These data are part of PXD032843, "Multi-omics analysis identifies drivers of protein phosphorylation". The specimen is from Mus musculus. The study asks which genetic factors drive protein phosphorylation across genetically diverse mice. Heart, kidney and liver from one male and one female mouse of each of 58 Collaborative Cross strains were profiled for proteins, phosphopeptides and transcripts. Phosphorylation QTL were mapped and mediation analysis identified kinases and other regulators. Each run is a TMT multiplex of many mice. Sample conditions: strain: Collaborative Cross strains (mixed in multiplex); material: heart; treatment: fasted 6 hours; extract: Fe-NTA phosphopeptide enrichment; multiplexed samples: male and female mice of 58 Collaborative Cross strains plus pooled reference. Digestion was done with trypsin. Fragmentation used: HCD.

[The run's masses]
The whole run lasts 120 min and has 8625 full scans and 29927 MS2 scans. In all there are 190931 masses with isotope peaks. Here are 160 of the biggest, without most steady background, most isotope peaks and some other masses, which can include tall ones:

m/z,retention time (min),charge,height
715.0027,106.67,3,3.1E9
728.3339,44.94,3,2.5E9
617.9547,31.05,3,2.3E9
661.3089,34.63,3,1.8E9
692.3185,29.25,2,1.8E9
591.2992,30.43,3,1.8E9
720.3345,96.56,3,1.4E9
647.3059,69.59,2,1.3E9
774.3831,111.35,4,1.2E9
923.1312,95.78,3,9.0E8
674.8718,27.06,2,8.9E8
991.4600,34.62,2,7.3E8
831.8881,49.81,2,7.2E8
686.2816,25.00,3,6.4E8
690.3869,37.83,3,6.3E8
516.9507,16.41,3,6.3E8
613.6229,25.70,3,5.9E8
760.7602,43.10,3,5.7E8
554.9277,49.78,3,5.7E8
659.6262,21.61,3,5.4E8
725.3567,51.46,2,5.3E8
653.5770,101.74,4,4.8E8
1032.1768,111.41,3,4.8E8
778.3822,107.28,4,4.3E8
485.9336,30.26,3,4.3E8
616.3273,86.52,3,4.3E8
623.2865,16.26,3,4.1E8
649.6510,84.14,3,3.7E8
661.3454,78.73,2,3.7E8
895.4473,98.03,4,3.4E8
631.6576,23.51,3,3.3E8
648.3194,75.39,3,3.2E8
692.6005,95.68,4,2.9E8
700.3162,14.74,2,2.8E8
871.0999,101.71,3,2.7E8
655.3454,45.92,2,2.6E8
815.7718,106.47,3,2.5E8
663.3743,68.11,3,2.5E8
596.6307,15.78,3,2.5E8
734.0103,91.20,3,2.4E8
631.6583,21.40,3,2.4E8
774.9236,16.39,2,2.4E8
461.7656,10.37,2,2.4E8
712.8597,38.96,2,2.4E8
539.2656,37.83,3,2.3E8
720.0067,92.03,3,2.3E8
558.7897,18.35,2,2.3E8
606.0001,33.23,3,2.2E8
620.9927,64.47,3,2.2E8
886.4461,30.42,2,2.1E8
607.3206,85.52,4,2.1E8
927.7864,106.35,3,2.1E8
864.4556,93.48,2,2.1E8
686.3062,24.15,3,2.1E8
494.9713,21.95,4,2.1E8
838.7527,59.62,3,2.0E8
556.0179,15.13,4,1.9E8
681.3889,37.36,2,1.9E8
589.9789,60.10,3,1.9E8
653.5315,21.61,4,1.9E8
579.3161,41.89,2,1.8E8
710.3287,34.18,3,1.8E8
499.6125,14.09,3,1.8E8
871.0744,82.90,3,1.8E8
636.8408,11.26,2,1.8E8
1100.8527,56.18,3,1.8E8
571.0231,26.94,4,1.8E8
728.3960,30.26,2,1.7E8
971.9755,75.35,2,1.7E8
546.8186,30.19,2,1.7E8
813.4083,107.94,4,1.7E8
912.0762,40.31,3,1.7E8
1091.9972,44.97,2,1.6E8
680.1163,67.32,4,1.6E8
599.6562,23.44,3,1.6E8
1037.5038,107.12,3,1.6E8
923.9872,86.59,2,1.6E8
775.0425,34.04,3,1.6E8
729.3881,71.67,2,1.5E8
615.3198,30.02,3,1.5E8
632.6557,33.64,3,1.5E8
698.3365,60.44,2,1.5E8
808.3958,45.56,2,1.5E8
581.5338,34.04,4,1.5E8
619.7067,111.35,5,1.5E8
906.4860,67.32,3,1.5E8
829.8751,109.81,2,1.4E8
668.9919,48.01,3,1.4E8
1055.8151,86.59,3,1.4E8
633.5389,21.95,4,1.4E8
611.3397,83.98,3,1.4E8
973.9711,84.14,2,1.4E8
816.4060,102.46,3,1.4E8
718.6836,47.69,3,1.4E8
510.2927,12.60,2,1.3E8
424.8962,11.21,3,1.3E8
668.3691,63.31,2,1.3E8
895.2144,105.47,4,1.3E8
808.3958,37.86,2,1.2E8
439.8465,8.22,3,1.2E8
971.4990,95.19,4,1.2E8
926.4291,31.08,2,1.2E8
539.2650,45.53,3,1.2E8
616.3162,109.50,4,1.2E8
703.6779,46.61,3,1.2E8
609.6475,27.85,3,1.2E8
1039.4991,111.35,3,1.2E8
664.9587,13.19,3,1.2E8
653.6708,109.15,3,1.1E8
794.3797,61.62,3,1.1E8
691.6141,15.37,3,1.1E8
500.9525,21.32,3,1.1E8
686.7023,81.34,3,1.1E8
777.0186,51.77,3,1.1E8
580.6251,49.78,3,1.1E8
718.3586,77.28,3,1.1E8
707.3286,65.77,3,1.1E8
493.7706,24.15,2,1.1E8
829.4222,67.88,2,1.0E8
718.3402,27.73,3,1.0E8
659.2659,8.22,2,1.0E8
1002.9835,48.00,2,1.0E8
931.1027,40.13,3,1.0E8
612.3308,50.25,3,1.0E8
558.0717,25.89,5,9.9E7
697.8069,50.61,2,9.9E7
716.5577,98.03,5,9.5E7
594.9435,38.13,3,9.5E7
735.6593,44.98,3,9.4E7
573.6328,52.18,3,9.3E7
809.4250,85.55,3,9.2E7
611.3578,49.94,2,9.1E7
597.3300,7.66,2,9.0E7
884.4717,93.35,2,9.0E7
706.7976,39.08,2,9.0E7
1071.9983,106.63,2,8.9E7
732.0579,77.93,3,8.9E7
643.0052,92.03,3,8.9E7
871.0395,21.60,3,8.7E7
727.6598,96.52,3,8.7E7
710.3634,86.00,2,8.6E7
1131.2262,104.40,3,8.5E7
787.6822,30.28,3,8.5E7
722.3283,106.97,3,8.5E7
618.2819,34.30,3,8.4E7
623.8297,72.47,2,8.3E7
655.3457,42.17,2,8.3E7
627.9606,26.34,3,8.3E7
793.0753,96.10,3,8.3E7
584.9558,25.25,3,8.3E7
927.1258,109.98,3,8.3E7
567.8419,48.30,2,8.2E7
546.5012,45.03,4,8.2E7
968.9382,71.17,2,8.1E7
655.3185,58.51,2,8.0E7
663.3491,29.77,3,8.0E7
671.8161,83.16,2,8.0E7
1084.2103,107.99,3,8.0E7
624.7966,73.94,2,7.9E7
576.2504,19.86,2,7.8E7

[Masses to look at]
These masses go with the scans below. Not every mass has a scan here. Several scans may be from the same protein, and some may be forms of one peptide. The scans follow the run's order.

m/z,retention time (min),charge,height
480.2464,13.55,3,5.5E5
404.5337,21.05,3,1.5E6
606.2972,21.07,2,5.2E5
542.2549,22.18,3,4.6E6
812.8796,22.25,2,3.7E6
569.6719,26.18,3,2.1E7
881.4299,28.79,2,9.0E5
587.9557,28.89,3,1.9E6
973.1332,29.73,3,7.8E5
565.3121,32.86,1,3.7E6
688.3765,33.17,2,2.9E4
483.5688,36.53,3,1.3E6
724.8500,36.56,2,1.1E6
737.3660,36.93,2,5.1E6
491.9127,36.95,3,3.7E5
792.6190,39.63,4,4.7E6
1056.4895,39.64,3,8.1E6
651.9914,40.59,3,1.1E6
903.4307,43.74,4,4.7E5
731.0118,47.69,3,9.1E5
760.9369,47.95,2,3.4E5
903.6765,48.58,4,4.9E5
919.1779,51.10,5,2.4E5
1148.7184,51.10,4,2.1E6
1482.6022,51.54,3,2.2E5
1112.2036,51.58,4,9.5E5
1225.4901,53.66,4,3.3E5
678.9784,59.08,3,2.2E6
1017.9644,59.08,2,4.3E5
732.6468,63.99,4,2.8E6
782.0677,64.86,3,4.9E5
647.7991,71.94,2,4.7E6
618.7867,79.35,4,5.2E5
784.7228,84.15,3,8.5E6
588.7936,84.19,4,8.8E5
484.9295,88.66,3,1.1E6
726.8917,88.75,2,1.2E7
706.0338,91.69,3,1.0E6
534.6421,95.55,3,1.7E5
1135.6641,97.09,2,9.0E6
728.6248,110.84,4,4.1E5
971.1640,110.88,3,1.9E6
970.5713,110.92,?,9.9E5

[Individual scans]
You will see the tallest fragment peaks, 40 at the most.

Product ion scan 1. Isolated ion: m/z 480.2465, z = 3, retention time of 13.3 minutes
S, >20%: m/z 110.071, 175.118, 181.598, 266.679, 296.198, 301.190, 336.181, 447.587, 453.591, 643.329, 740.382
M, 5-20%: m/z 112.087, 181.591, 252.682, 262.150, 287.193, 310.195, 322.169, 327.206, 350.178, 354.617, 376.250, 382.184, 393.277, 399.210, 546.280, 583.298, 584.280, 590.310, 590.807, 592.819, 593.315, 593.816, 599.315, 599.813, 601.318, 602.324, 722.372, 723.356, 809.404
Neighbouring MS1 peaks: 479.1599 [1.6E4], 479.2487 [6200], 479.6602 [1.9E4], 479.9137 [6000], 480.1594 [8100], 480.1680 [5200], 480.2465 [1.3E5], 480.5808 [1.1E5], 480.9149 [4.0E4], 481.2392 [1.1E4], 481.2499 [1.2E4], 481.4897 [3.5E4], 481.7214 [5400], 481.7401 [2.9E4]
Peptide: [+304.2071]-ARS[+79.9663]PPFHSR
Est. probability: 99%
Lower-ranked matches: none close
Fragment ions: 175.118 = y1+ | 262.150 = y2+ | 399.210 = y3+ | 546.280 = y4+ | 643.329 = y5+ | 322.169 = y5++ | 740.382 = y6+ | 376.250 = b1+ | 266.679 = b2++ | 350.178 = b3++ | 382.184 = y3-NH3+ | 722.372 = y6-H2O+ | 723.356 = y6-NH3+ | 809.404 = y7-H3PO4+ | 301.190 = b3-H3PO4++ | 447.587 = prec-H3PO4+++ | 110.071 = immonium H | 112.087 = immonium R-NH3

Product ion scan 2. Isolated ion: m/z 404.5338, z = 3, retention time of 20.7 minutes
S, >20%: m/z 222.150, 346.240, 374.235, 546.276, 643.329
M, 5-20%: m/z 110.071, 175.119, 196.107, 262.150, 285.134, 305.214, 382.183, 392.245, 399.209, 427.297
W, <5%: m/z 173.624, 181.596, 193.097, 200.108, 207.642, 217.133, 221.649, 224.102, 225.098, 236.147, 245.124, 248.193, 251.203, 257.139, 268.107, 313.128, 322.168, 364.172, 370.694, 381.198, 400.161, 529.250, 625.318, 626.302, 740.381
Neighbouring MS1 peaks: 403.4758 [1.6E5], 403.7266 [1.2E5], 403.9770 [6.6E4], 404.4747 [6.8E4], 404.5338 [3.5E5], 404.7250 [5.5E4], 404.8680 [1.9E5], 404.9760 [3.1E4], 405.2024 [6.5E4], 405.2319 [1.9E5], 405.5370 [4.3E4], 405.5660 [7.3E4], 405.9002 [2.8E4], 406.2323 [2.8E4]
Against scan 1, the neutral mass is about 227.14 Da lighter. The peaks in common include scan 1's y1+, y2+, y3+, y4+, y5+, y5++ and y6+.
Peptide: [+304.2071]-S[+79.9663]PPFHSR
Est. probability: 99%
Lower-ranked matches: none close
Fragment ions: 175.119 = y1+ | 262.150 = y2+ | 399.209 = y3+ | 200.108 = y3++ | 546.276 = y4+ | 643.329 = y5+ | 322.168 = y5++ | 740.381 = y6+ | 370.694 = y6++ | 245.124 = y2-NH3+ | 381.198 = y3-H2O+ | 382.183 = y3-NH3+ | 529.250 = y4-NH3+ | 625.318 = y5-H2O+ | 626.302 = y5-NH3+ | 110.071 = immonium H | 305.214 = tag ion

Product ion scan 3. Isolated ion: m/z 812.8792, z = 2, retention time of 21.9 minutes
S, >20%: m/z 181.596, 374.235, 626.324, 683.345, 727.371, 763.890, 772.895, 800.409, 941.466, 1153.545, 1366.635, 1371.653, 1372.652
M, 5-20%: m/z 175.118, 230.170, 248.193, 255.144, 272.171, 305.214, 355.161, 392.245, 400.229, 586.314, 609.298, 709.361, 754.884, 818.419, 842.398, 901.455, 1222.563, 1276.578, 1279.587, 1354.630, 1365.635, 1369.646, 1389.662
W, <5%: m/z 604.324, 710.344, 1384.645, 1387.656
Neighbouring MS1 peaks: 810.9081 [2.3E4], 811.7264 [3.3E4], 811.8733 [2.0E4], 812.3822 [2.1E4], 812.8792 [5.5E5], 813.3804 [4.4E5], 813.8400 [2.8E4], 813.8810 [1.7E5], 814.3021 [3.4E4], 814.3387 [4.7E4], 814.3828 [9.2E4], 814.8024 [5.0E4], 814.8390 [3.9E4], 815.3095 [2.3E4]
Peptide: [+304.2071]-S[+79.9663]PDVDTPEQPR
Est. probability: 99%
Lower-ranked matches: none close
Fragment ions: 175.118 = y1+ | 272.171 = y2+ | 400.229 = y3+ | 626.324 = y5+ | 727.371 = y6+ | 842.398 = y7+ | 941.466 = y8+ | 1153.545 = y10+ | 255.144 = y2-NH3+ | 609.298 = y5-NH3+ | 709.361 = y6-H2O+ | 710.344 = y6-NH3+ | 586.314 = b3-H3PO4+ | 800.409 = b5-H3PO4+ | 901.455 = b6-H3PO4+ | 763.890 = prec-H3PO4++ | 355.161 = PEQ internal | 305.214 = tag ion

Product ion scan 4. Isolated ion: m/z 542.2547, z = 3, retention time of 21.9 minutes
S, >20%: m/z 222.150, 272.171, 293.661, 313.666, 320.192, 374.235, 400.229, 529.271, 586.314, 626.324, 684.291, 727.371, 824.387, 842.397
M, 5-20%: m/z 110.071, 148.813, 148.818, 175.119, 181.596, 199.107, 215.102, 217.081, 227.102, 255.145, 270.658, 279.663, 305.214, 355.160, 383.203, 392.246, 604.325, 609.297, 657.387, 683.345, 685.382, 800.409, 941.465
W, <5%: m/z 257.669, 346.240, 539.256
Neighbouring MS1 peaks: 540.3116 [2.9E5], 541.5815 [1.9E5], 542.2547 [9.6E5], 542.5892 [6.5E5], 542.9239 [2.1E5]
Same neutral mass as scan 3, at another charge and at about the same time. The peaks in common include scan 3's y1+, y2+, y3+, y5+, y6+, y7+ and y8+.
Peptide: [+304.2071]-S[+79.9663]PDVDTPEQPR
Est. probability: 99%
Lower-ranked matches: none close
Fragment ions: 175.119 = y1+ | 272.171 = y2+ | 400.229 = y3+ | 529.271 = y4+ | 626.324 = y5+ | 313.666 = y5++ | 727.371 = y6+ | 842.397 = y7+ | 941.465 = y8+ | 684.291 = b3+ | 255.145 = y2-NH3+ | 383.203 = y3-NH3+ | 609.297 = y5-NH3+ | 824.387 = y7-H2O+ | 586.314 = b3-H3PO4+ | 685.382 = b4-H3PO4+ | 800.409 = b5-H3PO4+ | 199.107 = TP internal | 215.102 = DV internal | 217.081 = DT internal | 227.102 = PE internal | 355.160 = PEQ internal | 305.214 = tag ion

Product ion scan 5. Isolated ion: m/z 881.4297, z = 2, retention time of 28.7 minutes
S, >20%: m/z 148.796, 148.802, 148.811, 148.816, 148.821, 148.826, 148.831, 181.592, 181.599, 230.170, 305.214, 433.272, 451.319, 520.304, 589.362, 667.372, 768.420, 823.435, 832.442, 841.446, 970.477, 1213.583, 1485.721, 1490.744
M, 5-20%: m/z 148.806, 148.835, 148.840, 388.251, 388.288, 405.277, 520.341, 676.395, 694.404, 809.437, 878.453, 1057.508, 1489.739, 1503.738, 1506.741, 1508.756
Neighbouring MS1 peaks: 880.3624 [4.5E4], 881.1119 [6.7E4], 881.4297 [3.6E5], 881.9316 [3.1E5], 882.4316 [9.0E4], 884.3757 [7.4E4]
Peptide: [+304.2071]-QSFTSDSSS[+79.9663]K[+304.2071]
Est. probability: 95%
Lower-ranked matches: none close
Fragment ions: 451.319 = y1+ | 433.272 = b1+ | 520.304 = b2+ | 667.372 = b3+ | 768.420 = b4+ | 970.477 = b6+ | 1057.508 = b7+ | 520.341 = y2-H3PO4+ | 694.404 = y4-H3PO4+ | 809.437 = y5-H3PO4+ | 405.277 = a1+ | 832.442 = prec-H3PO4++ | 305.214 = tag ion

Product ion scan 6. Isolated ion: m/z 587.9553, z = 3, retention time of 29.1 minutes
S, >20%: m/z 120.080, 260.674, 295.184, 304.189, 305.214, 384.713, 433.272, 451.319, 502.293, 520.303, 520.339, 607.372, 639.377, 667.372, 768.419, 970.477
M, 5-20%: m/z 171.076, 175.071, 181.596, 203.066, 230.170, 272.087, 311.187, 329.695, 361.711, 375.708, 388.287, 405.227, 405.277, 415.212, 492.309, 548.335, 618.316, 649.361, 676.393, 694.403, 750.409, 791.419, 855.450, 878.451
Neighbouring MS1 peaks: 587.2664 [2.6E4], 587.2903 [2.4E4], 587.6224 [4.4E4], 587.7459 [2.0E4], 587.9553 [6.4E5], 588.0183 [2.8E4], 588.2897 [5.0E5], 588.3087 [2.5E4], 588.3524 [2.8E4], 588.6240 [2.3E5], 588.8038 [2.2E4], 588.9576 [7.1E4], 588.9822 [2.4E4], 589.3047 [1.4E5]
Same neutral mass as scan 5, in a different charge state and at about the same time. Recurring here: that scan's b1+, b2+, b3+, b4+, b6+ and y1+.
Peptide: [+304.2071]-QSFTSDSSS[+79.9663]K[+304.2071]
Est. probability: 99%
Lower-ranked matches: none close
Fragment ions: 451.319 = y1+ | 618.316 = y2+ | 433.272 = b1+ | 520.303 = b2+ | 667.372 = b3+ | 768.419 = b4+ | 855.450 = b5+ | 970.477 = b6+ | 520.339 = y2-H3PO4+ | 260.674 = y2-H3PO4++ | 607.372 = y3-H3PO4+ | 304.189 = y3-H3PO4++ | 694.403 = y4-H3PO4+ | 502.293 = b2-H2O+ | 649.361 = b3-H2O+ | 750.409 = b4-H2O+ | 405.277 = a1+ | 492.309 = a2+ | 639.377 = a3+ | 175.071 = SS internal | 203.066 = SD internal | 120.080 = immonium F | 305.214 = tag ion

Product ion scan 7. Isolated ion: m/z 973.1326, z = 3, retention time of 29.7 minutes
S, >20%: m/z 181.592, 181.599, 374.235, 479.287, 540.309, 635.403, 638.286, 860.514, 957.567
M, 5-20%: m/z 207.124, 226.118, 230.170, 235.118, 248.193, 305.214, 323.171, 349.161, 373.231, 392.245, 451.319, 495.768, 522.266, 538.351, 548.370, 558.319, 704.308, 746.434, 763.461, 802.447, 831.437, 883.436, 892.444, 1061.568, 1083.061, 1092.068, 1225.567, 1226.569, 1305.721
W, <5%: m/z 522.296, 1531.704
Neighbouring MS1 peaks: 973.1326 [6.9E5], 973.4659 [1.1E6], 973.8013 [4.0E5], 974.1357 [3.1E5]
Peptide: [+304.2071]-S[+79.9663]PSPPQQAPNGS[+79.9663]PHNPPQPSK[+304.2071]
Est. probability: 55%
Lower-ranked matches: [+304.2071]-SPS[+79.9663]PPQQAPNGS[+79.9663]PHNPPQPSK[+304.2071] [20%]; [+304.2071]-S[+79.9663]PS[+79.9663]PPQQAPNGSPHNPPQPSK[+304.2071] [10%]
The doubt is over which residue is modified.
Fragment ions, taking the likeliest candidate: 451.319 = y1+ | 538.351 = y2+ | 635.403 = y3+ | 763.461 = y4+ | 860.514 = y5+ | 957.567 = y6+ | 479.287 = y6++ | 1305.721 = y9+ | 746.434 = y4-NH3+ | 373.231 = y4-H2O++ | 558.319 = b3-H3PO4+ | 638.286 = b3-H2O+ | 207.124 = PH-CO internal | 226.118 = PQ internal | 235.118 = PH internal | 323.171 = PPQ internal | 349.161 = PHN internal | 522.266 = PPQQA internal | 305.214 = tag ion

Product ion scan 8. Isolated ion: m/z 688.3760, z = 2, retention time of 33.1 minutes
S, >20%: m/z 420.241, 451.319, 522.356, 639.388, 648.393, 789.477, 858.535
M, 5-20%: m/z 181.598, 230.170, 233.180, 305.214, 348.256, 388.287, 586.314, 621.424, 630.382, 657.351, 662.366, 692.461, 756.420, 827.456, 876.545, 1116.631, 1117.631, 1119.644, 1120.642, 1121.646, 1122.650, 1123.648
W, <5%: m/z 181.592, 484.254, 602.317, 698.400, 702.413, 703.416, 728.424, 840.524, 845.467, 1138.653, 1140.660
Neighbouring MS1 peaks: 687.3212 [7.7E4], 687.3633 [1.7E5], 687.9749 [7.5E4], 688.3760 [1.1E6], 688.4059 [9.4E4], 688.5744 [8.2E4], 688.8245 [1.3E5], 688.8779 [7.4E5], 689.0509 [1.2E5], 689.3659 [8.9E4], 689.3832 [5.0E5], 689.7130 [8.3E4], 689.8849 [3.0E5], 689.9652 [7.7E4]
Peptide: [+304.2071]-DPS[+79.9663]AVAK[+304.2071]
Est. probability: 99%
Lower-ranked matches: none close
Fragment ions: 451.319 = y1+ | 522.356 = y2+ | 621.424 = y3+ | 692.461 = y4+ | 420.241 = b1+ | 858.535 = y6-H3PO4+ | 586.314 = b3-H3PO4+ | 657.351 = b4-H3PO4+ | 756.420 = b5-H3PO4+ | 827.456 = b6-H3PO4+ | 639.388 = prec-H3PO4++ | 305.214 = tag ion

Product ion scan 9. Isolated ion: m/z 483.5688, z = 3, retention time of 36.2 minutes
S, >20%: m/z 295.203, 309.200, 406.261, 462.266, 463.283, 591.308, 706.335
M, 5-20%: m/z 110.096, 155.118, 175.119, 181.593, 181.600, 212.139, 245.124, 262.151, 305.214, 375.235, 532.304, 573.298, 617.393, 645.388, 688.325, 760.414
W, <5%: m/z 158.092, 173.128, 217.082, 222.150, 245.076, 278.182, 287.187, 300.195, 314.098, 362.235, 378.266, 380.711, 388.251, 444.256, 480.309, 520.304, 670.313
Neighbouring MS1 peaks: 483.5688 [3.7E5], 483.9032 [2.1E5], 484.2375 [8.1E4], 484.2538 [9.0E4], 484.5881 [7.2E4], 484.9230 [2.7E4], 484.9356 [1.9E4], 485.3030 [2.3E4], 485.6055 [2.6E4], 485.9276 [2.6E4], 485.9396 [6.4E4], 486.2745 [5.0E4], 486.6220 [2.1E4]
Peptide: [+304.2071]-TGS[+79.9663]LDESLSR
Est. probability: 99%
Lower-ranked matches: none close
Fragment ions: 175.119 = y1+ | 262.151 = y2+ | 375.235 = y3+ | 462.266 = y4+ | 591.308 = y5+ | 706.335 = y6+ | 406.261 = b1+ | 463.283 = b2+ | 158.092 = y1-NH3+ | 245.124 = y2-NH3+ | 444.256 = y4-H2O+ | 573.298 = y5-H2O+ | 688.325 = y6-H2O+ | 532.304 = b3-H3PO4+ | 645.388 = b4-H3PO4+ | 760.414 = b5-H3PO4+ | 378.266 = a1+ | 217.082 = ES internal | 245.076 = DE internal | 305.214 = tag ion

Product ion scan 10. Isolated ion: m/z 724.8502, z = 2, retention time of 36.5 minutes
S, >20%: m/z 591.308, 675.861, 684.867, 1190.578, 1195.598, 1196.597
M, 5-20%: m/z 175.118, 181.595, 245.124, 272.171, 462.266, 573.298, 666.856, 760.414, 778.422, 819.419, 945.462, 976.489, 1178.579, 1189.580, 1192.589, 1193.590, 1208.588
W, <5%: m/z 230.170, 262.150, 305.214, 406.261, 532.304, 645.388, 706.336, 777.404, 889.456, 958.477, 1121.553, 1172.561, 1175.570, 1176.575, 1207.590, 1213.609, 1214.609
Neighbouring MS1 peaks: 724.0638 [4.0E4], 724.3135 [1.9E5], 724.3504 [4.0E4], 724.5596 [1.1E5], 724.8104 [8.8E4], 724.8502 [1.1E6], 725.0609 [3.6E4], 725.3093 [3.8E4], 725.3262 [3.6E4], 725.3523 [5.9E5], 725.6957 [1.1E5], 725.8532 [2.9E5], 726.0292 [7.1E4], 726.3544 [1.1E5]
The same neutral mass as scan 9, at another charge and at about the same time. Recurring here: that scan's b1+, y1+, y2+, y4+, y5+ and y6+.
Peptide: [+304.2071]-TGS[+79.9663]LDESLSR
Est. probability: 99%
Lower-ranked matches: none close
Fragment ions: 175.118 = y1+ | 262.150 = y2+ | 462.266 = y4+ | 591.308 = y5+ | 706.336 = y6+ | 819.419 = y7+ | 406.261 = b1+ | 245.124 = y2-NH3+ | 573.298 = y5-H2O+ | 945.462 = y9-H3PO4+ | 532.304 = b3-H3PO4+ | 645.388 = b4-H3PO4+ | 760.414 = b5-H3PO4+ | 889.456 = b6-H3PO4+ | 976.489 = b7-H3PO4+ | 675.861 = prec-H3PO4++ | 305.214 = tag ion

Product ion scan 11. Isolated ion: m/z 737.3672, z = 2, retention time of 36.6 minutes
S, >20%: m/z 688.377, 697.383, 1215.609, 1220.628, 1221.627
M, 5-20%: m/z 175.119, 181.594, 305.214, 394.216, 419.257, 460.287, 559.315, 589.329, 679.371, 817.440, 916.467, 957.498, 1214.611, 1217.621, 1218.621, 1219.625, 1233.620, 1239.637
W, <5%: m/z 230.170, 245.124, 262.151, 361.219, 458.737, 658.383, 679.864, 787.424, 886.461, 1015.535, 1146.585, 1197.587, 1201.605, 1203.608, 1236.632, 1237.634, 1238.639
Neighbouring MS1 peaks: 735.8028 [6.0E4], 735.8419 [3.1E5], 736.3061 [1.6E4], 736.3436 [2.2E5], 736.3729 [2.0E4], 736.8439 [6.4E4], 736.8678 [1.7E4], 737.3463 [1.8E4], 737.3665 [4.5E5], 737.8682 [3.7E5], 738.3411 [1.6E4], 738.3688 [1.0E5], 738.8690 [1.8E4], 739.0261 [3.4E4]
Peptide: [+304.2071]-NAS[+79.9663]VEEVVSR
Est. probability: 99%
Lower-ranked matches: none close
Fragment ions: 175.119 = y1+ | 262.151 = y2+ | 361.219 = y3+ | 460.287 = y4+ | 589.329 = y5+ | 817.440 = y7+ | 419.257 = b1+ | 245.124 = y2-NH3+ | 886.461 = y8-H3PO4+ | 957.498 = y9-H3PO4+ | 559.315 = b3-H3PO4+ | 658.383 = b4-H3PO4+ | 787.424 = b5-H3PO4+ | 916.467 = b6-H3PO4+ | 1015.535 = b7-H3PO4+ | 688.377 = prec-H3PO4++ | 305.214 = tag ion

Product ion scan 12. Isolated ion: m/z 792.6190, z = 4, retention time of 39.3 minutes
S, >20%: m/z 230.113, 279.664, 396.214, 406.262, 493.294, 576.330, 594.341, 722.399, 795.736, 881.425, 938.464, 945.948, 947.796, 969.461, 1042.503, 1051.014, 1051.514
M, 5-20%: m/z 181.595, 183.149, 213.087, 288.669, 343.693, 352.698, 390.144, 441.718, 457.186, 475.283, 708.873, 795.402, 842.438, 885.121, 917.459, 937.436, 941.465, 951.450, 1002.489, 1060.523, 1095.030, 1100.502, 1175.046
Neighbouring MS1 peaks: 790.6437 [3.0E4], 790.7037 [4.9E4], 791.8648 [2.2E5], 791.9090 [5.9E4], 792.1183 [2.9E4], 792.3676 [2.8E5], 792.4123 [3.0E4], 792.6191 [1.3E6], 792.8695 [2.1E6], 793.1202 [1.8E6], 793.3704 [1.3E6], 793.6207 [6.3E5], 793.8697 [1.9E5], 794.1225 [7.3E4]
Peptide: [+304.2071]-TSTQC[+57.0215]SPLESTGTRPPRPGS[+79.9663]PQAC[+57.0215]PN
Est. probability: 80%
Lower-ranked matches: none close
Fragment ions: 230.113 = y2+ | 390.144 = y3+ | 406.262 = b1+ | 493.294 = b2+ | 594.341 = b3+ | 722.399 = b4+ | 969.461 = b6+ | 213.087 = y2-NH3+ | 881.425 = y17-H3PO4++ | 1002.489 = y19-H3PO4++ | 1051.014 = y20-H3PO4++ | 475.283 = b2-H2O+ | 576.330 = b3-H2O+ | 951.450 = b6-H2O+ | 941.465 = a6+ | 457.186 = PQAC[+57.0215] internal | 1051.514 = y20-H3PO4++ iso1

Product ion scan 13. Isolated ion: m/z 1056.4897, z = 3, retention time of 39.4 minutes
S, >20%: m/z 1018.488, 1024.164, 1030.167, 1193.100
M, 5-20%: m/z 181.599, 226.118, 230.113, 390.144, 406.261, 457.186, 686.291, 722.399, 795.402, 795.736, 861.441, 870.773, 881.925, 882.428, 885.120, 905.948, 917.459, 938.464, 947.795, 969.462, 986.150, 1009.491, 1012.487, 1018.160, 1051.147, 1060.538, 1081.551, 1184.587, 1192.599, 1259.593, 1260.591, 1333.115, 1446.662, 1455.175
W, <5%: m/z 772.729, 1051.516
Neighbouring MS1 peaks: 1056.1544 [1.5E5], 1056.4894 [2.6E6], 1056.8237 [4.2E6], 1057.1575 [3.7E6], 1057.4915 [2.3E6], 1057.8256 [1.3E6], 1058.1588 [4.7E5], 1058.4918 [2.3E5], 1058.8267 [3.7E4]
Peptide: [+304.2071]-TSTQC[+57.0215]SPLESTGTRPPRPGS[+79.9663]PQAC[+57.0215]PN
Est. probability: 80%
Lower-ranked matches: none close
Fragment ions: 230.113 = y2+ | 390.144 = y3+ | 686.291 = y6+ | 406.261 = b1+ | 722.399 = b4+ | 882.428 = b5+ | 969.462 = b6+ | 905.948 = b14++ | 1259.593 = y12-H3PO4+ | 1192.599 = b20-H3PO4++ | 1260.591 = y12-H3PO4+ iso1

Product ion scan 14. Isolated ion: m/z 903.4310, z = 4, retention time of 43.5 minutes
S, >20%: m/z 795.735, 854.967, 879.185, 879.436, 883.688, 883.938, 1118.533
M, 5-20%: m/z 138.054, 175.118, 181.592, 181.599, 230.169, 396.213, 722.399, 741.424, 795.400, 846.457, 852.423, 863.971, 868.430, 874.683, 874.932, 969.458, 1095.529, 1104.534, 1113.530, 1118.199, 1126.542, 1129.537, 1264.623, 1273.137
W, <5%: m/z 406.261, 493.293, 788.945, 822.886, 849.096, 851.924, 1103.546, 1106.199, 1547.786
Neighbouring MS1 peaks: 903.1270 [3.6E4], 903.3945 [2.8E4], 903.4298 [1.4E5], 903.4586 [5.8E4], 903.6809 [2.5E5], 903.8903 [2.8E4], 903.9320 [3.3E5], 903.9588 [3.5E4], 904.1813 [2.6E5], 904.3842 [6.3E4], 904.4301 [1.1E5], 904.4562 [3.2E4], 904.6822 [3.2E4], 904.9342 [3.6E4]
Peptide: [+304.2071]-TSTQC[+57.0215]SPLESTGTRPPRPGS[+79.9663]PQAC[+57.0215]PNSSLR
Est. probability: 55%
Lower-ranked matches: none close
Fragment ions: 175.118 = y1+ | 1129.537 = y10+ | 406.261 = b1+ | 493.293 = b2+ | 722.399 = b4+ | 969.458 = b6+ | 851.924 = y16-H3PO4++ | 852.423 = y16-H3PO4++ iso1

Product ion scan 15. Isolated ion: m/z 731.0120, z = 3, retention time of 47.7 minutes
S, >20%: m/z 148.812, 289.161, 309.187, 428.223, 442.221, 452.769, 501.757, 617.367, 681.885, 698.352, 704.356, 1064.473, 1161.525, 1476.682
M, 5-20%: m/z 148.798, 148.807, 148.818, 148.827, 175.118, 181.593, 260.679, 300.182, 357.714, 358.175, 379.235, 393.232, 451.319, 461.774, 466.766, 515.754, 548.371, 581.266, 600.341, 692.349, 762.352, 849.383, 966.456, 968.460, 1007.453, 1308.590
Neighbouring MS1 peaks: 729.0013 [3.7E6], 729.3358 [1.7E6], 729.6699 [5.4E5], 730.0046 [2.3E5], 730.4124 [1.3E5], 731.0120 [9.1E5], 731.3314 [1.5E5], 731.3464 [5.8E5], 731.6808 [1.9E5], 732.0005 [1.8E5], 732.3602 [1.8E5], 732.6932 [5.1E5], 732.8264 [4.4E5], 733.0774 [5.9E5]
Peptide: [+304.2071]-RSS[+79.9663]PAFPGGTSSAWENR
Est. probability: 90%
Lower-ranked matches: [+304.2071]-RS[+79.9663]SPAFPGGTSSAWENR [5%]
The doubt is over which residue is modified.
Fragment ions, taking the likeliest candidate: 175.118 = y1+ | 289.161 = y2+ | 762.352 = y6+ | 849.383 = y7+ | 1007.453 = y9+ | 1064.473 = y10+ | 1161.525 = y11+ | 581.266 = y11++ | 1308.590 = y12+ | 1476.682 = y14+ | 358.175 = b3++ | 442.221 = b5++ | 515.754 = b6++ | 617.367 = b3-H3PO4+ | 309.187 = b3-H3PO4++ | 357.714 = b4-H3PO4++ | 393.232 = b5-H3PO4++ | 466.766 = b6-H3PO4++ | 698.352 = prec-H3PO4+++

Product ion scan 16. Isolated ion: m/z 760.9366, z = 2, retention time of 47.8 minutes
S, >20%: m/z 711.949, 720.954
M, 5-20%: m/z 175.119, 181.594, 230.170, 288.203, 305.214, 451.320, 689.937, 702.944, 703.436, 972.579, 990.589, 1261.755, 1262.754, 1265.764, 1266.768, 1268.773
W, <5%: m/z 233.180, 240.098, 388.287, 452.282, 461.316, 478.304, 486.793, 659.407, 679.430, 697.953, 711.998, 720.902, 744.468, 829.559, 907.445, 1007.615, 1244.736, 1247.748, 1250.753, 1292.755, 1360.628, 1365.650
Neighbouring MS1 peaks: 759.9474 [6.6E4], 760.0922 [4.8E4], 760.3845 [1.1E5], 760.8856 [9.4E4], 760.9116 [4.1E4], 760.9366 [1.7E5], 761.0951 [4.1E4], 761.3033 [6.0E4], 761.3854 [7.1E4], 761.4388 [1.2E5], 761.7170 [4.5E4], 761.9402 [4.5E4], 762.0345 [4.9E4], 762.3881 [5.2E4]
Peptide: no confident match

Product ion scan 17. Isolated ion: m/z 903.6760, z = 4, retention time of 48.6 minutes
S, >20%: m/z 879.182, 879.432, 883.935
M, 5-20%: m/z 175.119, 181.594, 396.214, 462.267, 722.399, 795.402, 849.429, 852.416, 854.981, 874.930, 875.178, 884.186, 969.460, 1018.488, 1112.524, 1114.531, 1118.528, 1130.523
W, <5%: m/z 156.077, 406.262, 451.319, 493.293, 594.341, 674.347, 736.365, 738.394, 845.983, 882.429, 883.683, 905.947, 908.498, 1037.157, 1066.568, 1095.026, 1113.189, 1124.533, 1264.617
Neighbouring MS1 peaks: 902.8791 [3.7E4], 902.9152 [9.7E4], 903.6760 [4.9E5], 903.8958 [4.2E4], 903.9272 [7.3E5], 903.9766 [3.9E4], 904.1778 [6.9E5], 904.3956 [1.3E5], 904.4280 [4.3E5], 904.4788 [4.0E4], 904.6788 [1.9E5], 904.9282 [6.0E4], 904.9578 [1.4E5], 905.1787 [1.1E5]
Peptide: [+304.2071]-TSTQC[+57.0215]SPLEST[+79.9663]GTRPPRPGSPQAC[+57.0215]PN[+0.9840]SSLR
Est. probability: 90%
Lower-ranked matches: none close
Fragment ions: 175.119 = y1+ | 462.267 = y4+ | 674.347 = y6+ | 1130.523 = y10+ | 406.262 = b1+ | 493.293 = b2+ | 594.341 = b3+ | 722.399 = b4+ | 882.429 = b5+ | 969.460 = b6+ | 852.416 = y16-H2O++ | 879.182 = prec-H3PO4++++

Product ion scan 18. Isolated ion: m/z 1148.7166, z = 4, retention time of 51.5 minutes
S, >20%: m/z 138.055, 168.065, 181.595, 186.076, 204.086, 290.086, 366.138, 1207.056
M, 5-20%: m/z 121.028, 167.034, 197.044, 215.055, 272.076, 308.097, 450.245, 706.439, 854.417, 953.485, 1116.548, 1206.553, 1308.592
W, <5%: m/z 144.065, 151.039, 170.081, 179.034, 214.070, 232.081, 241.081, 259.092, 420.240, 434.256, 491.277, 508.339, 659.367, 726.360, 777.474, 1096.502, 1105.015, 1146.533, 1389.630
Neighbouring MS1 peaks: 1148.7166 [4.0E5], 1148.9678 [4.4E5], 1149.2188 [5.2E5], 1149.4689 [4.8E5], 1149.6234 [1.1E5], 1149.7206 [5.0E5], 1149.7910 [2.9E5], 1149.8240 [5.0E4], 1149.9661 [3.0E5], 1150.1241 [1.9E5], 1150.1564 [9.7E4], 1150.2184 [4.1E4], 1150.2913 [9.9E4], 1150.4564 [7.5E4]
Peptide: [+304.2071]-EYEGAVYPDNTTDFQR, glycosylated (about 2383 Da of glycan, composition uncertain)
Est. probability: 90%
Lower-ranked matches: none close
Fragment ions: 450.245 = y3+ | 434.256 = b1+ | 726.360 = b3+ | 854.417 = b5+ | 953.485 = b6+ | 1116.548 = b7+ | 138.055 = ox HexNAc fragment | 144.065 = ox HexNAc fragment | 168.065 = ox HexNAc-2H2O | 186.076 = ox HexNAc-H2O | 204.086 = ox HexNAc | 290.086 = ox NeuGc-H2O | 308.097 = ox NeuGc | 366.138 = ox HexHexNAc | 1105.015 = Y0++ | 1206.553 = Y1++ | 1207.056 = Y1++ iso1

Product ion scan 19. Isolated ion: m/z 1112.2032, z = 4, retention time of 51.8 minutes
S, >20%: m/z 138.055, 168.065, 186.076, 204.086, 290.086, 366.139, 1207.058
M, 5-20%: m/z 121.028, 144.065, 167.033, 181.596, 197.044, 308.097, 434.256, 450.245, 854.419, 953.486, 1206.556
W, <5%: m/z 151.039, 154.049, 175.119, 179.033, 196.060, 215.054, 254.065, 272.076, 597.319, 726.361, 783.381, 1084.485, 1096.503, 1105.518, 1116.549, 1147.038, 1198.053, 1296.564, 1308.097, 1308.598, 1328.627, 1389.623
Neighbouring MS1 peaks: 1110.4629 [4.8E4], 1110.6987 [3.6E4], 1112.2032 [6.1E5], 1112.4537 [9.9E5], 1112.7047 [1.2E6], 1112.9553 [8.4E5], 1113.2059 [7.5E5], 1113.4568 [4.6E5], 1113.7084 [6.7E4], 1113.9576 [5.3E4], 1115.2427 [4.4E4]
Peptide: [+304.2071]-EYEGAVYPDN[+2236.7623]TTDFQR
Est. probability: 90%
Lower-ranked matches: none close
Fragment ions: 175.119 = y1+ | 450.245 = y3+ | 434.256 = b1+ | 597.319 = b2+ | 726.361 = b3+ | 783.381 = b4+ | 854.419 = b5+ | 953.486 = b6+ | 1116.549 = b7+ | 1328.627 = b9+ | 138.055 = ox HexNAc fragment | 144.065 = ox HexNAc fragment | 168.065 = ox HexNAc-2H2O | 186.076 = ox HexNAc-H2O | 204.086 = ox HexNAc | 290.086 = ox NeuGc-H2O | 308.097 = ox NeuGc | 366.139 = ox HexHexNAc | 1206.556 = Y1++ | 1308.097 = Y2++ | 1207.058 = Y1++ iso1 | 1308.598 = Y2++ iso1

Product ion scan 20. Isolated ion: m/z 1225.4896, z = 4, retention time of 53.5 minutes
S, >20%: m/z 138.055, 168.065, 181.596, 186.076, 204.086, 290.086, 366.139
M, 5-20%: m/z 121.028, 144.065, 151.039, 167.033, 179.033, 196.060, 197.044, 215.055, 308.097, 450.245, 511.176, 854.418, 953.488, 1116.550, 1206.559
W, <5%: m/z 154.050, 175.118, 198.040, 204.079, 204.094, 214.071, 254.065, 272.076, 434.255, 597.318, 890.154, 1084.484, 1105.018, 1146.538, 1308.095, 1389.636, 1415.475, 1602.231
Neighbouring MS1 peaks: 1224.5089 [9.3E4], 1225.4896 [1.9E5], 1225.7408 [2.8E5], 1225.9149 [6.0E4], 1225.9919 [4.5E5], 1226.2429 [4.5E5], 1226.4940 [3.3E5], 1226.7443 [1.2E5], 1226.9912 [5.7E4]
Peptide: [+304.2071]-EYEGAVYPDNTTDFQR carrying about 2690 Da of N-glycan of unsettled composition
Est. probability: 90%
Lower-ranked matches: none close
Fragment ions: 175.118 = y1+ | 450.245 = y3+ | 434.255 = b1+ | 597.318 = b2+ | 854.418 = b5+ | 953.488 = b6+ | 1116.550 = b7+ | 138.055 = ox HexNAc fragment | 144.065 = ox HexNAc fragment | 168.065 = ox HexNAc-2H2O | 186.076 = ox HexNAc-H2O | 204.086 = ox HexNAc | 290.086 = ox NeuGc-H2O | 308.097 = ox NeuGc | 366.139 = ox HexHexNAc | 1105.018 = Y0++ | 1206.559 = Y1++ | 1308.095 = Y2++

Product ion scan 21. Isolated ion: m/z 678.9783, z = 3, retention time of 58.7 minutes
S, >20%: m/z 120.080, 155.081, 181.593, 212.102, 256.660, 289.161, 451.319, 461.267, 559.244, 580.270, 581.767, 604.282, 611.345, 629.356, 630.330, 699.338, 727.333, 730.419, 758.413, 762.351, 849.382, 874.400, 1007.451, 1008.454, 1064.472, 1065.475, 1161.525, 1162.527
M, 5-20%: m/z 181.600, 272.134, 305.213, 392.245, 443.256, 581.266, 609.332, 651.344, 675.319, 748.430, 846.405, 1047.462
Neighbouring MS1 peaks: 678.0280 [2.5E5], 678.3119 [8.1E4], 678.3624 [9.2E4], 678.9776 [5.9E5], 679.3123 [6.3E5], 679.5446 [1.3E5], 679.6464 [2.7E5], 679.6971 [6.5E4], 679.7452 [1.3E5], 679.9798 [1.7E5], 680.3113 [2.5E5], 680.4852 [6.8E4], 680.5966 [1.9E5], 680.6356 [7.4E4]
Relative to scan 15, this peptide measures about 156.10 Da lighter. Recurring here: scan 15's y2+, y6+, y7+, y9+, y10+, y11+ and y11++.
Peptide: [+304.2071]-SS[+79.9663]PAFPGGTSSAWENR
Est. probability: 98%
Lower-ranked matches: none close
Fragment ions: 289.161 = y2+ | 604.282 = y4+ | 675.319 = y5+ | 762.351 = y6+ | 849.382 = y7+ | 1007.451 = y9+ | 1064.472 = y10+ | 1161.525 = y11+ | 581.266 = y11++ | 392.245 = b1+ | 559.244 = b2+ | 727.333 = b4+ | 874.400 = b5+ | 272.134 = y2-NH3+ | 461.267 = b2-H3PO4+ | 629.356 = b4-H3PO4+ | 699.338 = a4+ | 846.405 = a5+ | 155.081 = PG internal | 212.102 = PGG internal | 120.080 = immonium F | 305.213 = tag ion | 1008.454 = y9+ iso1 | 1065.475 = y10+ iso1 | 1162.527 = y11+ iso1

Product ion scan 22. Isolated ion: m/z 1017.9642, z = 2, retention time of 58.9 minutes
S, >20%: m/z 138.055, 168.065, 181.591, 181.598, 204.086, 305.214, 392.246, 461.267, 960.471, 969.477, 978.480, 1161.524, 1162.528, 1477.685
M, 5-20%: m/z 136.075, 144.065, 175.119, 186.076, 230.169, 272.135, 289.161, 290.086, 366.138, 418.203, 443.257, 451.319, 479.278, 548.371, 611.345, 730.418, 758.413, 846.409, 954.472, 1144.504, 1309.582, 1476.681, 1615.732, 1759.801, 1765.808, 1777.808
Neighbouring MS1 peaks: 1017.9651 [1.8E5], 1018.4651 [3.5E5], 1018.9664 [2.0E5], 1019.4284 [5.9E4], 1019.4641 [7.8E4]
Same neutral mass as scan 21, at another charge and at about the same time. Recurring here: scan 21's b1+, y2+ and y11+.
Peptide: [+304.2071]-SS[+79.9663]PAFPGGTSSAWENR
Est. probability: 90%
Lower-ranked matches: none close
Fragment ions: 175.119 = y1+ | 289.161 = y2+ | 418.203 = y3+ | 1161.524 = y11+ | 1476.681 = y14+ | 392.246 = b1+ | 272.135 = y2-NH3+ | 1144.504 = y11-NH3+ | 461.267 = b2-H3PO4+ | 305.214 = tag ion

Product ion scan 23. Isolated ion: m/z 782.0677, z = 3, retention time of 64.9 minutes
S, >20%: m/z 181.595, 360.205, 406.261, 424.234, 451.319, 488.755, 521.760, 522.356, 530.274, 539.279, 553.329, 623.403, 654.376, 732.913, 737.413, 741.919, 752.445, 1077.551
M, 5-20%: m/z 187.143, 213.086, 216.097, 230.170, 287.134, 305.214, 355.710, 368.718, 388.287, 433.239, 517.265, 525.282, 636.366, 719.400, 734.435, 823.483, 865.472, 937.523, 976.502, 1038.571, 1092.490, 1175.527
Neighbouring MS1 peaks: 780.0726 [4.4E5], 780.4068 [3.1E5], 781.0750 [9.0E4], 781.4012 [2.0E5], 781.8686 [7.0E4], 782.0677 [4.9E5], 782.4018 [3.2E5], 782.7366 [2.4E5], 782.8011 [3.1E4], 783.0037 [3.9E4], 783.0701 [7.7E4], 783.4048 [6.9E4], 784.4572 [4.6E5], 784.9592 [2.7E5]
Peptide: [+304.2071]-TFTT[+79.9663]QETITNAETAK[+304.2071]
Est. probability: 95%
Lower-ranked matches: none close
Fragment ions: 451.319 = y1+ | 522.356 = y2+ | 623.403 = y3+ | 752.445 = y4+ | 823.483 = y5+ | 937.523 = y6+ | 1038.571 = y7+ | 406.261 = b1+ | 553.329 = b2+ | 654.376 = b3+ | 1092.490 = b6+ | 734.435 = y4-H2O+ | 636.366 = b3-H2O+ | 737.413 = b4-H3PO4+ | 865.472 = b5-H3PO4+ | 1175.527 = b7-H2O+ | 216.097 = TN internal | 287.134 = TNA internal | 305.214 = tag ion

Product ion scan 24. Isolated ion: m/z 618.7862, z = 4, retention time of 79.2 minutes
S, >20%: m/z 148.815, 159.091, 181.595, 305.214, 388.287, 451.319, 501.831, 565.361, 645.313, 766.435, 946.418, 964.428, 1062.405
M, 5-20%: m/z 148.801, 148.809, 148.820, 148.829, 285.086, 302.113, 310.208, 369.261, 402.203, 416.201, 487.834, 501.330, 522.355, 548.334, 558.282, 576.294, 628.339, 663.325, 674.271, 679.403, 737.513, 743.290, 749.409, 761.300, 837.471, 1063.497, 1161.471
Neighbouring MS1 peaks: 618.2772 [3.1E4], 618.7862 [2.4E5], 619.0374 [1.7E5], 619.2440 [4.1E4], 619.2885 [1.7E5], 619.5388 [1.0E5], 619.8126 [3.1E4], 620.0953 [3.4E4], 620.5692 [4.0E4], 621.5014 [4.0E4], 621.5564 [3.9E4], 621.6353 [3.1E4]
Peptide: [+304.2071]-SS[+79.9663]DSWDVWGSGSASNNK[+304.2071]
Est. probability: 60%
Lower-ranked matches: [+304.2071]-S[+79.9663]SDSWDVWGSGSASNNK[+304.2071] [40%]
The doubt is over which residue is modified.
Fragment ions, taking the likeliest candidate: 451.319 = y1+ | 565.361 = y2+ | 679.403 = y3+ | 766.435 = y4+ | 837.471 = y5+ | 674.271 = b3+ | 761.300 = b4+ | 1062.405 = b6+ | 1161.471 = b7+ | 548.334 = y2-NH3+ | 749.409 = y4-NH3+ | 576.294 = b3-H3PO4+ | 663.325 = b4-H3PO4+ | 743.290 = b4-H2O+ | 964.428 = b6-H3PO4+ | 1063.497 = b7-H3PO4+ | 302.113 = WD internal | 159.091 = immonium W | 305.214 = tag ion

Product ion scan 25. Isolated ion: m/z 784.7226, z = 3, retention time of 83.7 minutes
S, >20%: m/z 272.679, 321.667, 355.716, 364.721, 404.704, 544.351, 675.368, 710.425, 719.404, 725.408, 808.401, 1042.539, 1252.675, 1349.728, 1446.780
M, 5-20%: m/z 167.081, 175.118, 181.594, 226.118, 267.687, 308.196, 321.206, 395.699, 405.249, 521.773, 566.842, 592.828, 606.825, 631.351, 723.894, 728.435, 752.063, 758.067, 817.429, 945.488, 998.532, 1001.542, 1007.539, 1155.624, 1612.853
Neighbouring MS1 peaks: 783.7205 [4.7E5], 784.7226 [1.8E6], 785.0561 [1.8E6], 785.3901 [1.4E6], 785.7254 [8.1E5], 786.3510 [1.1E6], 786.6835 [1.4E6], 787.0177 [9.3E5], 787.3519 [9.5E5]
Peptide: [+304.2071]-RT[+79.9663]PS[+79.9663]PPPLPQWTQGVAR
Est. probability: 99%
Lower-ranked matches: none close
Fragment ions: 175.118 = y1+ | 631.351 = y6+ | 817.429 = y7+ | 945.488 = y8+ | 1042.539 = y9+ | 521.773 = y9++ | 1155.624 = y10+ | 1252.675 = y11+ | 1349.728 = y12+ | 675.368 = y12++ | 1446.780 = y13+ | 723.894 = y13++ | 321.667 = b2++ | 1612.853 = y15-H3PO4+ | 544.351 = b2-H3PO4+ | 272.679 = b2-H3PO4++ | 321.206 = b3-H3PO4++ | 808.401 = b4-H3PO4+ | 404.704 = b4-H3PO4++ | 606.825 = b8-H3PO4++ | 752.063 = prec-H3PO4+++ | 226.118 = PQ internal | 308.196 = PPL internal | 405.249 = PPPL internal

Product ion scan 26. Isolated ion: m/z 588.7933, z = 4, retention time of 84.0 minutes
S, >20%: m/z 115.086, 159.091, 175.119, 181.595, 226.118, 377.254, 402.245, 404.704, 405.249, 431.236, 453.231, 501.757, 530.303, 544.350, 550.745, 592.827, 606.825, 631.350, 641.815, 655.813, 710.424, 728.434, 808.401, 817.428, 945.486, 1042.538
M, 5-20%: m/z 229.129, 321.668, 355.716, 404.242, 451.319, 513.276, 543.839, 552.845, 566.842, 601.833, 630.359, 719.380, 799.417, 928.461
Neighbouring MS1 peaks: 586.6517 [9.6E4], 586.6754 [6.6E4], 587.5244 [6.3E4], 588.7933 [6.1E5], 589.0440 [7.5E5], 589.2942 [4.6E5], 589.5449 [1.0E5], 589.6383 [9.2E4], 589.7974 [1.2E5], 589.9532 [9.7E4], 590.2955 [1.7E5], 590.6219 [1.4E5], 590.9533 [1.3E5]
Same neutral mass as scan 25, in a different charge state and at about the same time. Recurring here: that scan's b2++, y1+, y6+, y7+, y8+ and y9+.
Peptide: [+304.2071]-RT[+79.9663]PS[+79.9663]PPPLPQWTQGVAR
Est. probability: 99%
Lower-ranked matches: none close
Fragment ions: 175.119 = y1+ | 402.245 = y4+ | 530.303 = y5+ | 631.350 = y6+ | 817.428 = y7+ | 945.486 = y8+ | 1042.538 = y9+ | 321.668 = b2++ | 550.745 = b6++ | 655.813 = b8++ | 229.129 = y2-NH3+ | 513.276 = y5-NH3+ | 799.417 = y7-H2O+ | 928.461 = y8-NH3+ | 544.350 = b2-H3PO4+ | 808.401 = b4-H3PO4+ | 404.704 = b4-H3PO4++ | 453.231 = b5-H3PO4++ | 501.757 = b6-H3PO4++ | 606.825 = b8-H3PO4++ | 719.380 = b10-H3PO4++ | 226.118 = PQ internal | 405.249 = PPPL internal | 630.359 = PPPLPQ internal | 159.091 = immonium W

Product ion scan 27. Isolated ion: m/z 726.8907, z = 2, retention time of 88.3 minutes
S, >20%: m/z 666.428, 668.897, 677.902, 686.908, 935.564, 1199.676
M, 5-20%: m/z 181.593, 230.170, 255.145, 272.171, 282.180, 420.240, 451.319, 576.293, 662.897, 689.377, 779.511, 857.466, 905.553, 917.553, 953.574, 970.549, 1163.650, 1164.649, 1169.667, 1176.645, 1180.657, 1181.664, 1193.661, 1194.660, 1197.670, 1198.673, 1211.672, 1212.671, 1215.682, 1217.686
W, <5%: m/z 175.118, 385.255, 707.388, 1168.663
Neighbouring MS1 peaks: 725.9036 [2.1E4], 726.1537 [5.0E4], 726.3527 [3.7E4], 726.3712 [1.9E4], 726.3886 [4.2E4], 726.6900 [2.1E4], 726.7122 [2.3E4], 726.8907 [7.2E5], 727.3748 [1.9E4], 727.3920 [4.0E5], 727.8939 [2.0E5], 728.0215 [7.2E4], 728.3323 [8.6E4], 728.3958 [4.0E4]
Peptide: [+304.2071]-DSS[+79.9663]LPALLPR
Est. probability: 75%
Lower-ranked matches: [+304.2071]-DS[+79.9663]SLPALLPR [20%]
The doubt is over which residue is modified.
Fragment ions, taking the likeliest candidate: 175.118 = y1+ | 272.171 = y2+ | 385.255 = y3+ | 666.428 = y6+ | 779.511 = y7+ | 420.240 = b1+ | 255.145 = y2-NH3+ | 935.564 = y9-H3PO4+ | 576.293 = b3-H3PO4+ | 689.377 = b4-H3PO4+ | 857.466 = b6-H3PO4+ | 970.549 = b7-H3PO4+ | 677.902 = prec-H3PO4++ | 282.180 = LPA internal

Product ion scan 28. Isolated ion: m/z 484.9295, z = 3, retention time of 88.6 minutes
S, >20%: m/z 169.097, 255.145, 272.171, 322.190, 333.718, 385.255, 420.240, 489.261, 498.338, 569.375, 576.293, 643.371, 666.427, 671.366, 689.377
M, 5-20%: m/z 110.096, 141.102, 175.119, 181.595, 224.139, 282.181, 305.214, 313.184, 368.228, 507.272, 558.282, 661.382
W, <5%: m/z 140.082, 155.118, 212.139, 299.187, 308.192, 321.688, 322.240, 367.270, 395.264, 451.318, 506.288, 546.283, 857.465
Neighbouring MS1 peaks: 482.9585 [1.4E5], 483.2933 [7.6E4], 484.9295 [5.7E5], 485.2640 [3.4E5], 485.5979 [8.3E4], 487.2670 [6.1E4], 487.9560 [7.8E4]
Peptide: [+304.2071]-DSS[+79.9663]LPALLPR
Est. probability: 98%
Lower-ranked matches: none close
Fragment ions: 175.119 = y1+ | 272.171 = y2+ | 385.255 = y3+ | 498.338 = y4+ | 569.375 = y5+ | 666.427 = y6+ | 333.718 = y6++ | 420.240 = b1+ | 507.272 = b2+ | 255.145 = y2-NH3+ | 368.228 = y3-NH3+ | 489.261 = b2-H2O+ | 576.293 = b3-H3PO4+ | 689.377 = b4-H3PO4+ | 857.465 = b6-H3PO4+ | 141.102 = PA-CO internal | 169.097 = PA internal | 282.181 = LPA internal | 395.264 = LPAL internal | 305.214 = tag ion

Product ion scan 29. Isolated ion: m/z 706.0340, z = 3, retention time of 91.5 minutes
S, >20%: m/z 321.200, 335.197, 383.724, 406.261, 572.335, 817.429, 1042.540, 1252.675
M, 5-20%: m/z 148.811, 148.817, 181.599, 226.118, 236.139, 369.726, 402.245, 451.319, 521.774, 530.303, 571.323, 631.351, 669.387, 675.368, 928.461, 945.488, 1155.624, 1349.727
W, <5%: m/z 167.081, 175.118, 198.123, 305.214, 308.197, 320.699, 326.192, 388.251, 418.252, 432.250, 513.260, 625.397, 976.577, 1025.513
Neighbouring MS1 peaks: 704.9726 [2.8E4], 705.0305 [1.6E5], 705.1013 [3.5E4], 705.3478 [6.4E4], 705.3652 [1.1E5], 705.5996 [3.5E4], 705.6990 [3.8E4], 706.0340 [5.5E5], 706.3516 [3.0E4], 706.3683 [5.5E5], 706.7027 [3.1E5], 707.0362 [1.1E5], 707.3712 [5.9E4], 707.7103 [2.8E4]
Against scan 26, the neutral mass is about 236.06 Da lighter. The peaks in common include scan 26's y1+, y4+, y5+, y6+, y7+, y8+ and y9+.
Peptide: [+304.2071]-TPS[+79.9663]PPPLPQWTQGVAR
Est. probability: 99%
Lower-ranked matches: none close
Fragment ions: 175.118 = y1+ | 402.245 = y4+ | 530.303 = y5+ | 631.351 = y6+ | 817.429 = y7+ | 945.488 = y8+ | 1042.540 = y9+ | 521.774 = y9++ | 1155.624 = y10+ | 1252.675 = y11+ | 1349.727 = y12+ | 675.368 = y12++ | 406.261 = b1+ | 928.461 = y8-NH3+ | 1025.513 = y9-NH3+ | 513.260 = y9-NH3++ | 572.335 = b3-H3PO4+ | 669.387 = b4-H3PO4+ | 976.577 = b7-H3PO4+ | 198.123 = PQ-CO internal | 226.118 = PQ internal | 308.197 = PPL internal | 305.214 = tag ion

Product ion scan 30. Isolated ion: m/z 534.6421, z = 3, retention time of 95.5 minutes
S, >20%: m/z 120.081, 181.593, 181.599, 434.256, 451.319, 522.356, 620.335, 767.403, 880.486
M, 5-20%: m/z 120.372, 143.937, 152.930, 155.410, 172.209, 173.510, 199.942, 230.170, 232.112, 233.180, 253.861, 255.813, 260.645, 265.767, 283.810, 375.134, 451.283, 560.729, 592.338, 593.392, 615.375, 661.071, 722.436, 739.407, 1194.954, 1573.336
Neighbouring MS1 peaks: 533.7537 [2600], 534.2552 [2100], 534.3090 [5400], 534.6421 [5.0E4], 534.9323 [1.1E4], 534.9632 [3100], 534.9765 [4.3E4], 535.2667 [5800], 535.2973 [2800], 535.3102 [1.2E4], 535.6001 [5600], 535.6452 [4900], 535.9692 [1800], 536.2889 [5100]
Peptide: [+304.2071]-EWFLEAAK[+304.2071]
Est. probability: 98%
Lower-ranked matches: none close
Fragment ions: 451.319 = y1+ | 522.356 = y2+ | 593.392 = y3+ | 722.436 = y4+ | 434.256 = b1+ | 620.335 = b2+ | 767.403 = b3+ | 880.486 = b4+ | 592.338 = a2+ | 739.407 = a3+ | 120.081 = immonium F

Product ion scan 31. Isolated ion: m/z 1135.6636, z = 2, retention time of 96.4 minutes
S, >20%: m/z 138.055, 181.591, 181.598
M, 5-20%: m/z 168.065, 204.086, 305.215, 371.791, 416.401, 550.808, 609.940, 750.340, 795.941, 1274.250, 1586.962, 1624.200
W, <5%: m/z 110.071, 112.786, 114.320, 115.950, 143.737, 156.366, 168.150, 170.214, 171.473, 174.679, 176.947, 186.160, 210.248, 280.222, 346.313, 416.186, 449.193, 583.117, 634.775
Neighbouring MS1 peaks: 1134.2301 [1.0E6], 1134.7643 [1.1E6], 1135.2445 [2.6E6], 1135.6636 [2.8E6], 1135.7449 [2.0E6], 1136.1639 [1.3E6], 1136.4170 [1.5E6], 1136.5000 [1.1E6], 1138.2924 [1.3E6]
Peptide: no peptide assigned

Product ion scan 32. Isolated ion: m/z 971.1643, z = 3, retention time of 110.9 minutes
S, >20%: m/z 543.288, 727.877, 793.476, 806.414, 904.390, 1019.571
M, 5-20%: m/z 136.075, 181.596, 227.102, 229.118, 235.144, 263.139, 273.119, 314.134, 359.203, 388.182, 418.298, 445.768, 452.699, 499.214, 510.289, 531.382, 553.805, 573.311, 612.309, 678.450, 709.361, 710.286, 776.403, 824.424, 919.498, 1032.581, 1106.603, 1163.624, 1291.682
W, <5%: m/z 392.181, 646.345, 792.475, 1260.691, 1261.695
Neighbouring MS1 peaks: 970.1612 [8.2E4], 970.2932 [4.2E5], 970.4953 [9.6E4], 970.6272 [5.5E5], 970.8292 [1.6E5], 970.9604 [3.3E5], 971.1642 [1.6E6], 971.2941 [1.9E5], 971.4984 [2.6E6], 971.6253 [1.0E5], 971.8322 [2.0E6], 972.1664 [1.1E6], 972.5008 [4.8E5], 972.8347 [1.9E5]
Peptide: [+304.2071]-LLFDPESGQYVEVLLPPS[+79.9663]PSPSR
Est. probability: 98%
Lower-ranked matches: none close
Fragment ions: 359.203 = y3+ | 543.288 = y5+ | 710.286 = y6+ | 904.390 = y8+ | 452.699 = y8++ | 418.298 = b1+ | 531.382 = b2+ | 678.450 = b3+ | 793.476 = b4+ | 1019.571 = b6+ | 1106.603 = b7+ | 1163.624 = b8+ | 1291.682 = b9+ | 263.139 = y5-H2O++ | 612.309 = y6-H3PO4+ | 709.361 = y7-H3PO4+ | 806.414 = y8-H3PO4+ | 919.498 = y9-H3PO4+ | 1032.581 = y10-H3PO4+ | 1260.691 = y12-H3PO4+ | 227.102 = PE internal | 229.118 = VE internal | 273.119 = SGQ internal | 314.134 = PES internal | 392.181 = YVE internal | 499.214 = PESGQ internal | 136.075 = immonium Y | 1261.695 = y12-H3PO4+ iso1

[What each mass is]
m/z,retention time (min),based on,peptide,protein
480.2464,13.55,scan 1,[+304.2071]-ARS[+79.9663]PPFHSR,Prob1
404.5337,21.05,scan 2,[+304.2071]-S[+79.9663]PPFHSR,Prob1
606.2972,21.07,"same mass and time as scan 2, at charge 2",[+304.2071]-S[+79.9663]PPFHSR,Prob1
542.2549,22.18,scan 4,[+304.2071]-S[+79.9663]PDVDTPEQPR,Prob1
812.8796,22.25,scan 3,[+304.2071]-S[+79.9663]PDVDTPEQPR,Prob1
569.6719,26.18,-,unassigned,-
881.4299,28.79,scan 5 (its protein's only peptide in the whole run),[+304.2071]-QSFTSDSSS[+79.9663]K[+304.2071],Tcp11l2 (rests on one peptide)
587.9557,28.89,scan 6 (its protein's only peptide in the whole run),[+304.2071]-QSFTSDSSS[+79.9663]K[+304.2071],Tcp11l2 (rests on one peptide)
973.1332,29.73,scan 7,[+304.2071]-S[+79.9663]PSPPQQAPNGS[+79.9663]PHNPPQPSK[+304.2071] (site uncertain),Prob1
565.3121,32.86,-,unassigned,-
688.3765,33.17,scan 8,[+304.2071]-DPS[+79.9663]AVAK[+304.2071],Gpi
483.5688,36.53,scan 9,[+304.2071]-TGS[+79.9663]LDESLSR,Prob1
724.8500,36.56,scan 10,[+304.2071]-TGS[+79.9663]LDESLSR,Prob1
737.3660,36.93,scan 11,[+304.2071]-NAS[+79.9663]VEEVVSR,Prob1
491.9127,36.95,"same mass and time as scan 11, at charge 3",[+304.2071]-NAS[+79.9663]VEEVVSR,Prob1
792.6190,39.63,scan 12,[+304.2071]-TSTQC[+57.0215]SPLESTGTRPPRPGS[+79.9663]PQAC[+57.0215]PN (uncertain),"Prob1, if the peptide is right"
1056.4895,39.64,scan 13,[+304.2071]-TSTQC[+57.0215]SPLESTGTRPPRPGS[+79.9663]PQAC[+57.0215]PN (uncertain),"Prob1, if the peptide is right"
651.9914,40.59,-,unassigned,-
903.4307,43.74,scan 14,[+304.2071]-TSTQC[+57.0215]SPLESTGTRPPRPGS[+79.9663]PQAC[+57.0215]PNSSLR (uncertain),"Prob1, if the peptide is right"
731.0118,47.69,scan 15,[+304.2071]-RSS[+79.9663]PAFPGGTSSAWENR (site uncertain),Prob1
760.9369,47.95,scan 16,unassigned,-
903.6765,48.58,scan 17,[+304.2071]-TSTQC[+57.0215]SPLEST[+79.9663]GTRPPRPGSPQAC[+57.0215]PN[+0.9840]SSLR,Prob1
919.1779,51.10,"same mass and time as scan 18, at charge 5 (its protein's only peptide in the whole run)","[+304.2071]-EYEGAVYPDNTTDFQR, glycosylated (about 2383 Da of glycan, composition uncertain)",Cp (rests on one peptide)
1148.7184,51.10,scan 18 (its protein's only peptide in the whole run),[+304.2071]-EYEGAVYPDNTTDFQR carrying about 2383 Da of N-glycan of unsettled composition,Cp (rests on one peptide)
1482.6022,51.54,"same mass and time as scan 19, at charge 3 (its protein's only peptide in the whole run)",[+304.2071]-EYEGAVYPDN[+2236.7623]TTDFQR,Cp (rests on one peptide)
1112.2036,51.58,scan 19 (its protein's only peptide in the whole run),[+304.2071]-EYEGAVYPDN[+2236.7623]TTDFQR,Cp (rests on one peptide)
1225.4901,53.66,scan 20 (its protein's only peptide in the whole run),[+304.2071]-EYEGAVYPDNTTDFQR carrying about 2690 Da of N-glycan of unsettled composition,Cp (rests on one peptide)
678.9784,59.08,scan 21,[+304.2071]-SS[+79.9663]PAFPGGTSSAWENR,Prob1
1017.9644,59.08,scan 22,[+304.2071]-SS[+79.9663]PAFPGGTSSAWENR,Prob1
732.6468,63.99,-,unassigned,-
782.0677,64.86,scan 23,[+304.2071]-TFTT[+79.9663]QETITNAETAK[+304.2071],Gpi
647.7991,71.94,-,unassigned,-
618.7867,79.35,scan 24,[+304.2071]-SS[+79.9663]DSWDVWGSGSASNNK[+304.2071] (site uncertain),Arfgap1
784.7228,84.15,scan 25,[+304.2071]-RT[+79.9663]PS[+79.9663]PPPLPQWTQGVAR,Prob1
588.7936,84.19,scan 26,[+304.2071]-RT[+79.9663]PS[+79.9663]PPPLPQWTQGVAR,Prob1
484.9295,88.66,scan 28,[+304.2071]-DSS[+79.9663]LPALLPR,Prob1
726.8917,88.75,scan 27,[+304.2071]-DSS[+79.9663]LPALLPR (site uncertain),Prob1
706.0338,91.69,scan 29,[+304.2071]-TPS[+79.9663]PPPLPQWTQGVAR,Prob1
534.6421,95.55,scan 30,[+304.2071]-EWFLEAAK[+304.2071],Gpi
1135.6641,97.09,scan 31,unassigned,-
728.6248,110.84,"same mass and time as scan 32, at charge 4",[+304.2071]-LLFDPESGQYVEVLLPPS[+79.9663]PSPSR,Prob1
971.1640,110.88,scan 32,[+304.2071]-LLFDPESGQYVEVLLPPS[+79.9663]PSPSR,Prob1
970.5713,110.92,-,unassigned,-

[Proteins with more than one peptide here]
- Scans 1, 2, 3, 4, 7, 9, 10, 11, 15, 17, 21, 22, 25, 26, 27, 28, 29 and 32: 13 peptides of Proline rich basic protein 1 (Prob1, A0A087WR45). These scans cover residues 232-241, 374-382, 396-416, 421-464, 492-501, 576-586, 779-808 and 896-918 of its 1010 residues. Scans 12, 13 and 14 may belong here too.
- Scans 8, 23 and 30: 3 peptides of Glucose-6-phosphate isomerase (Gpi, P06745). These scans cover residues 212-241 of its 558 residues.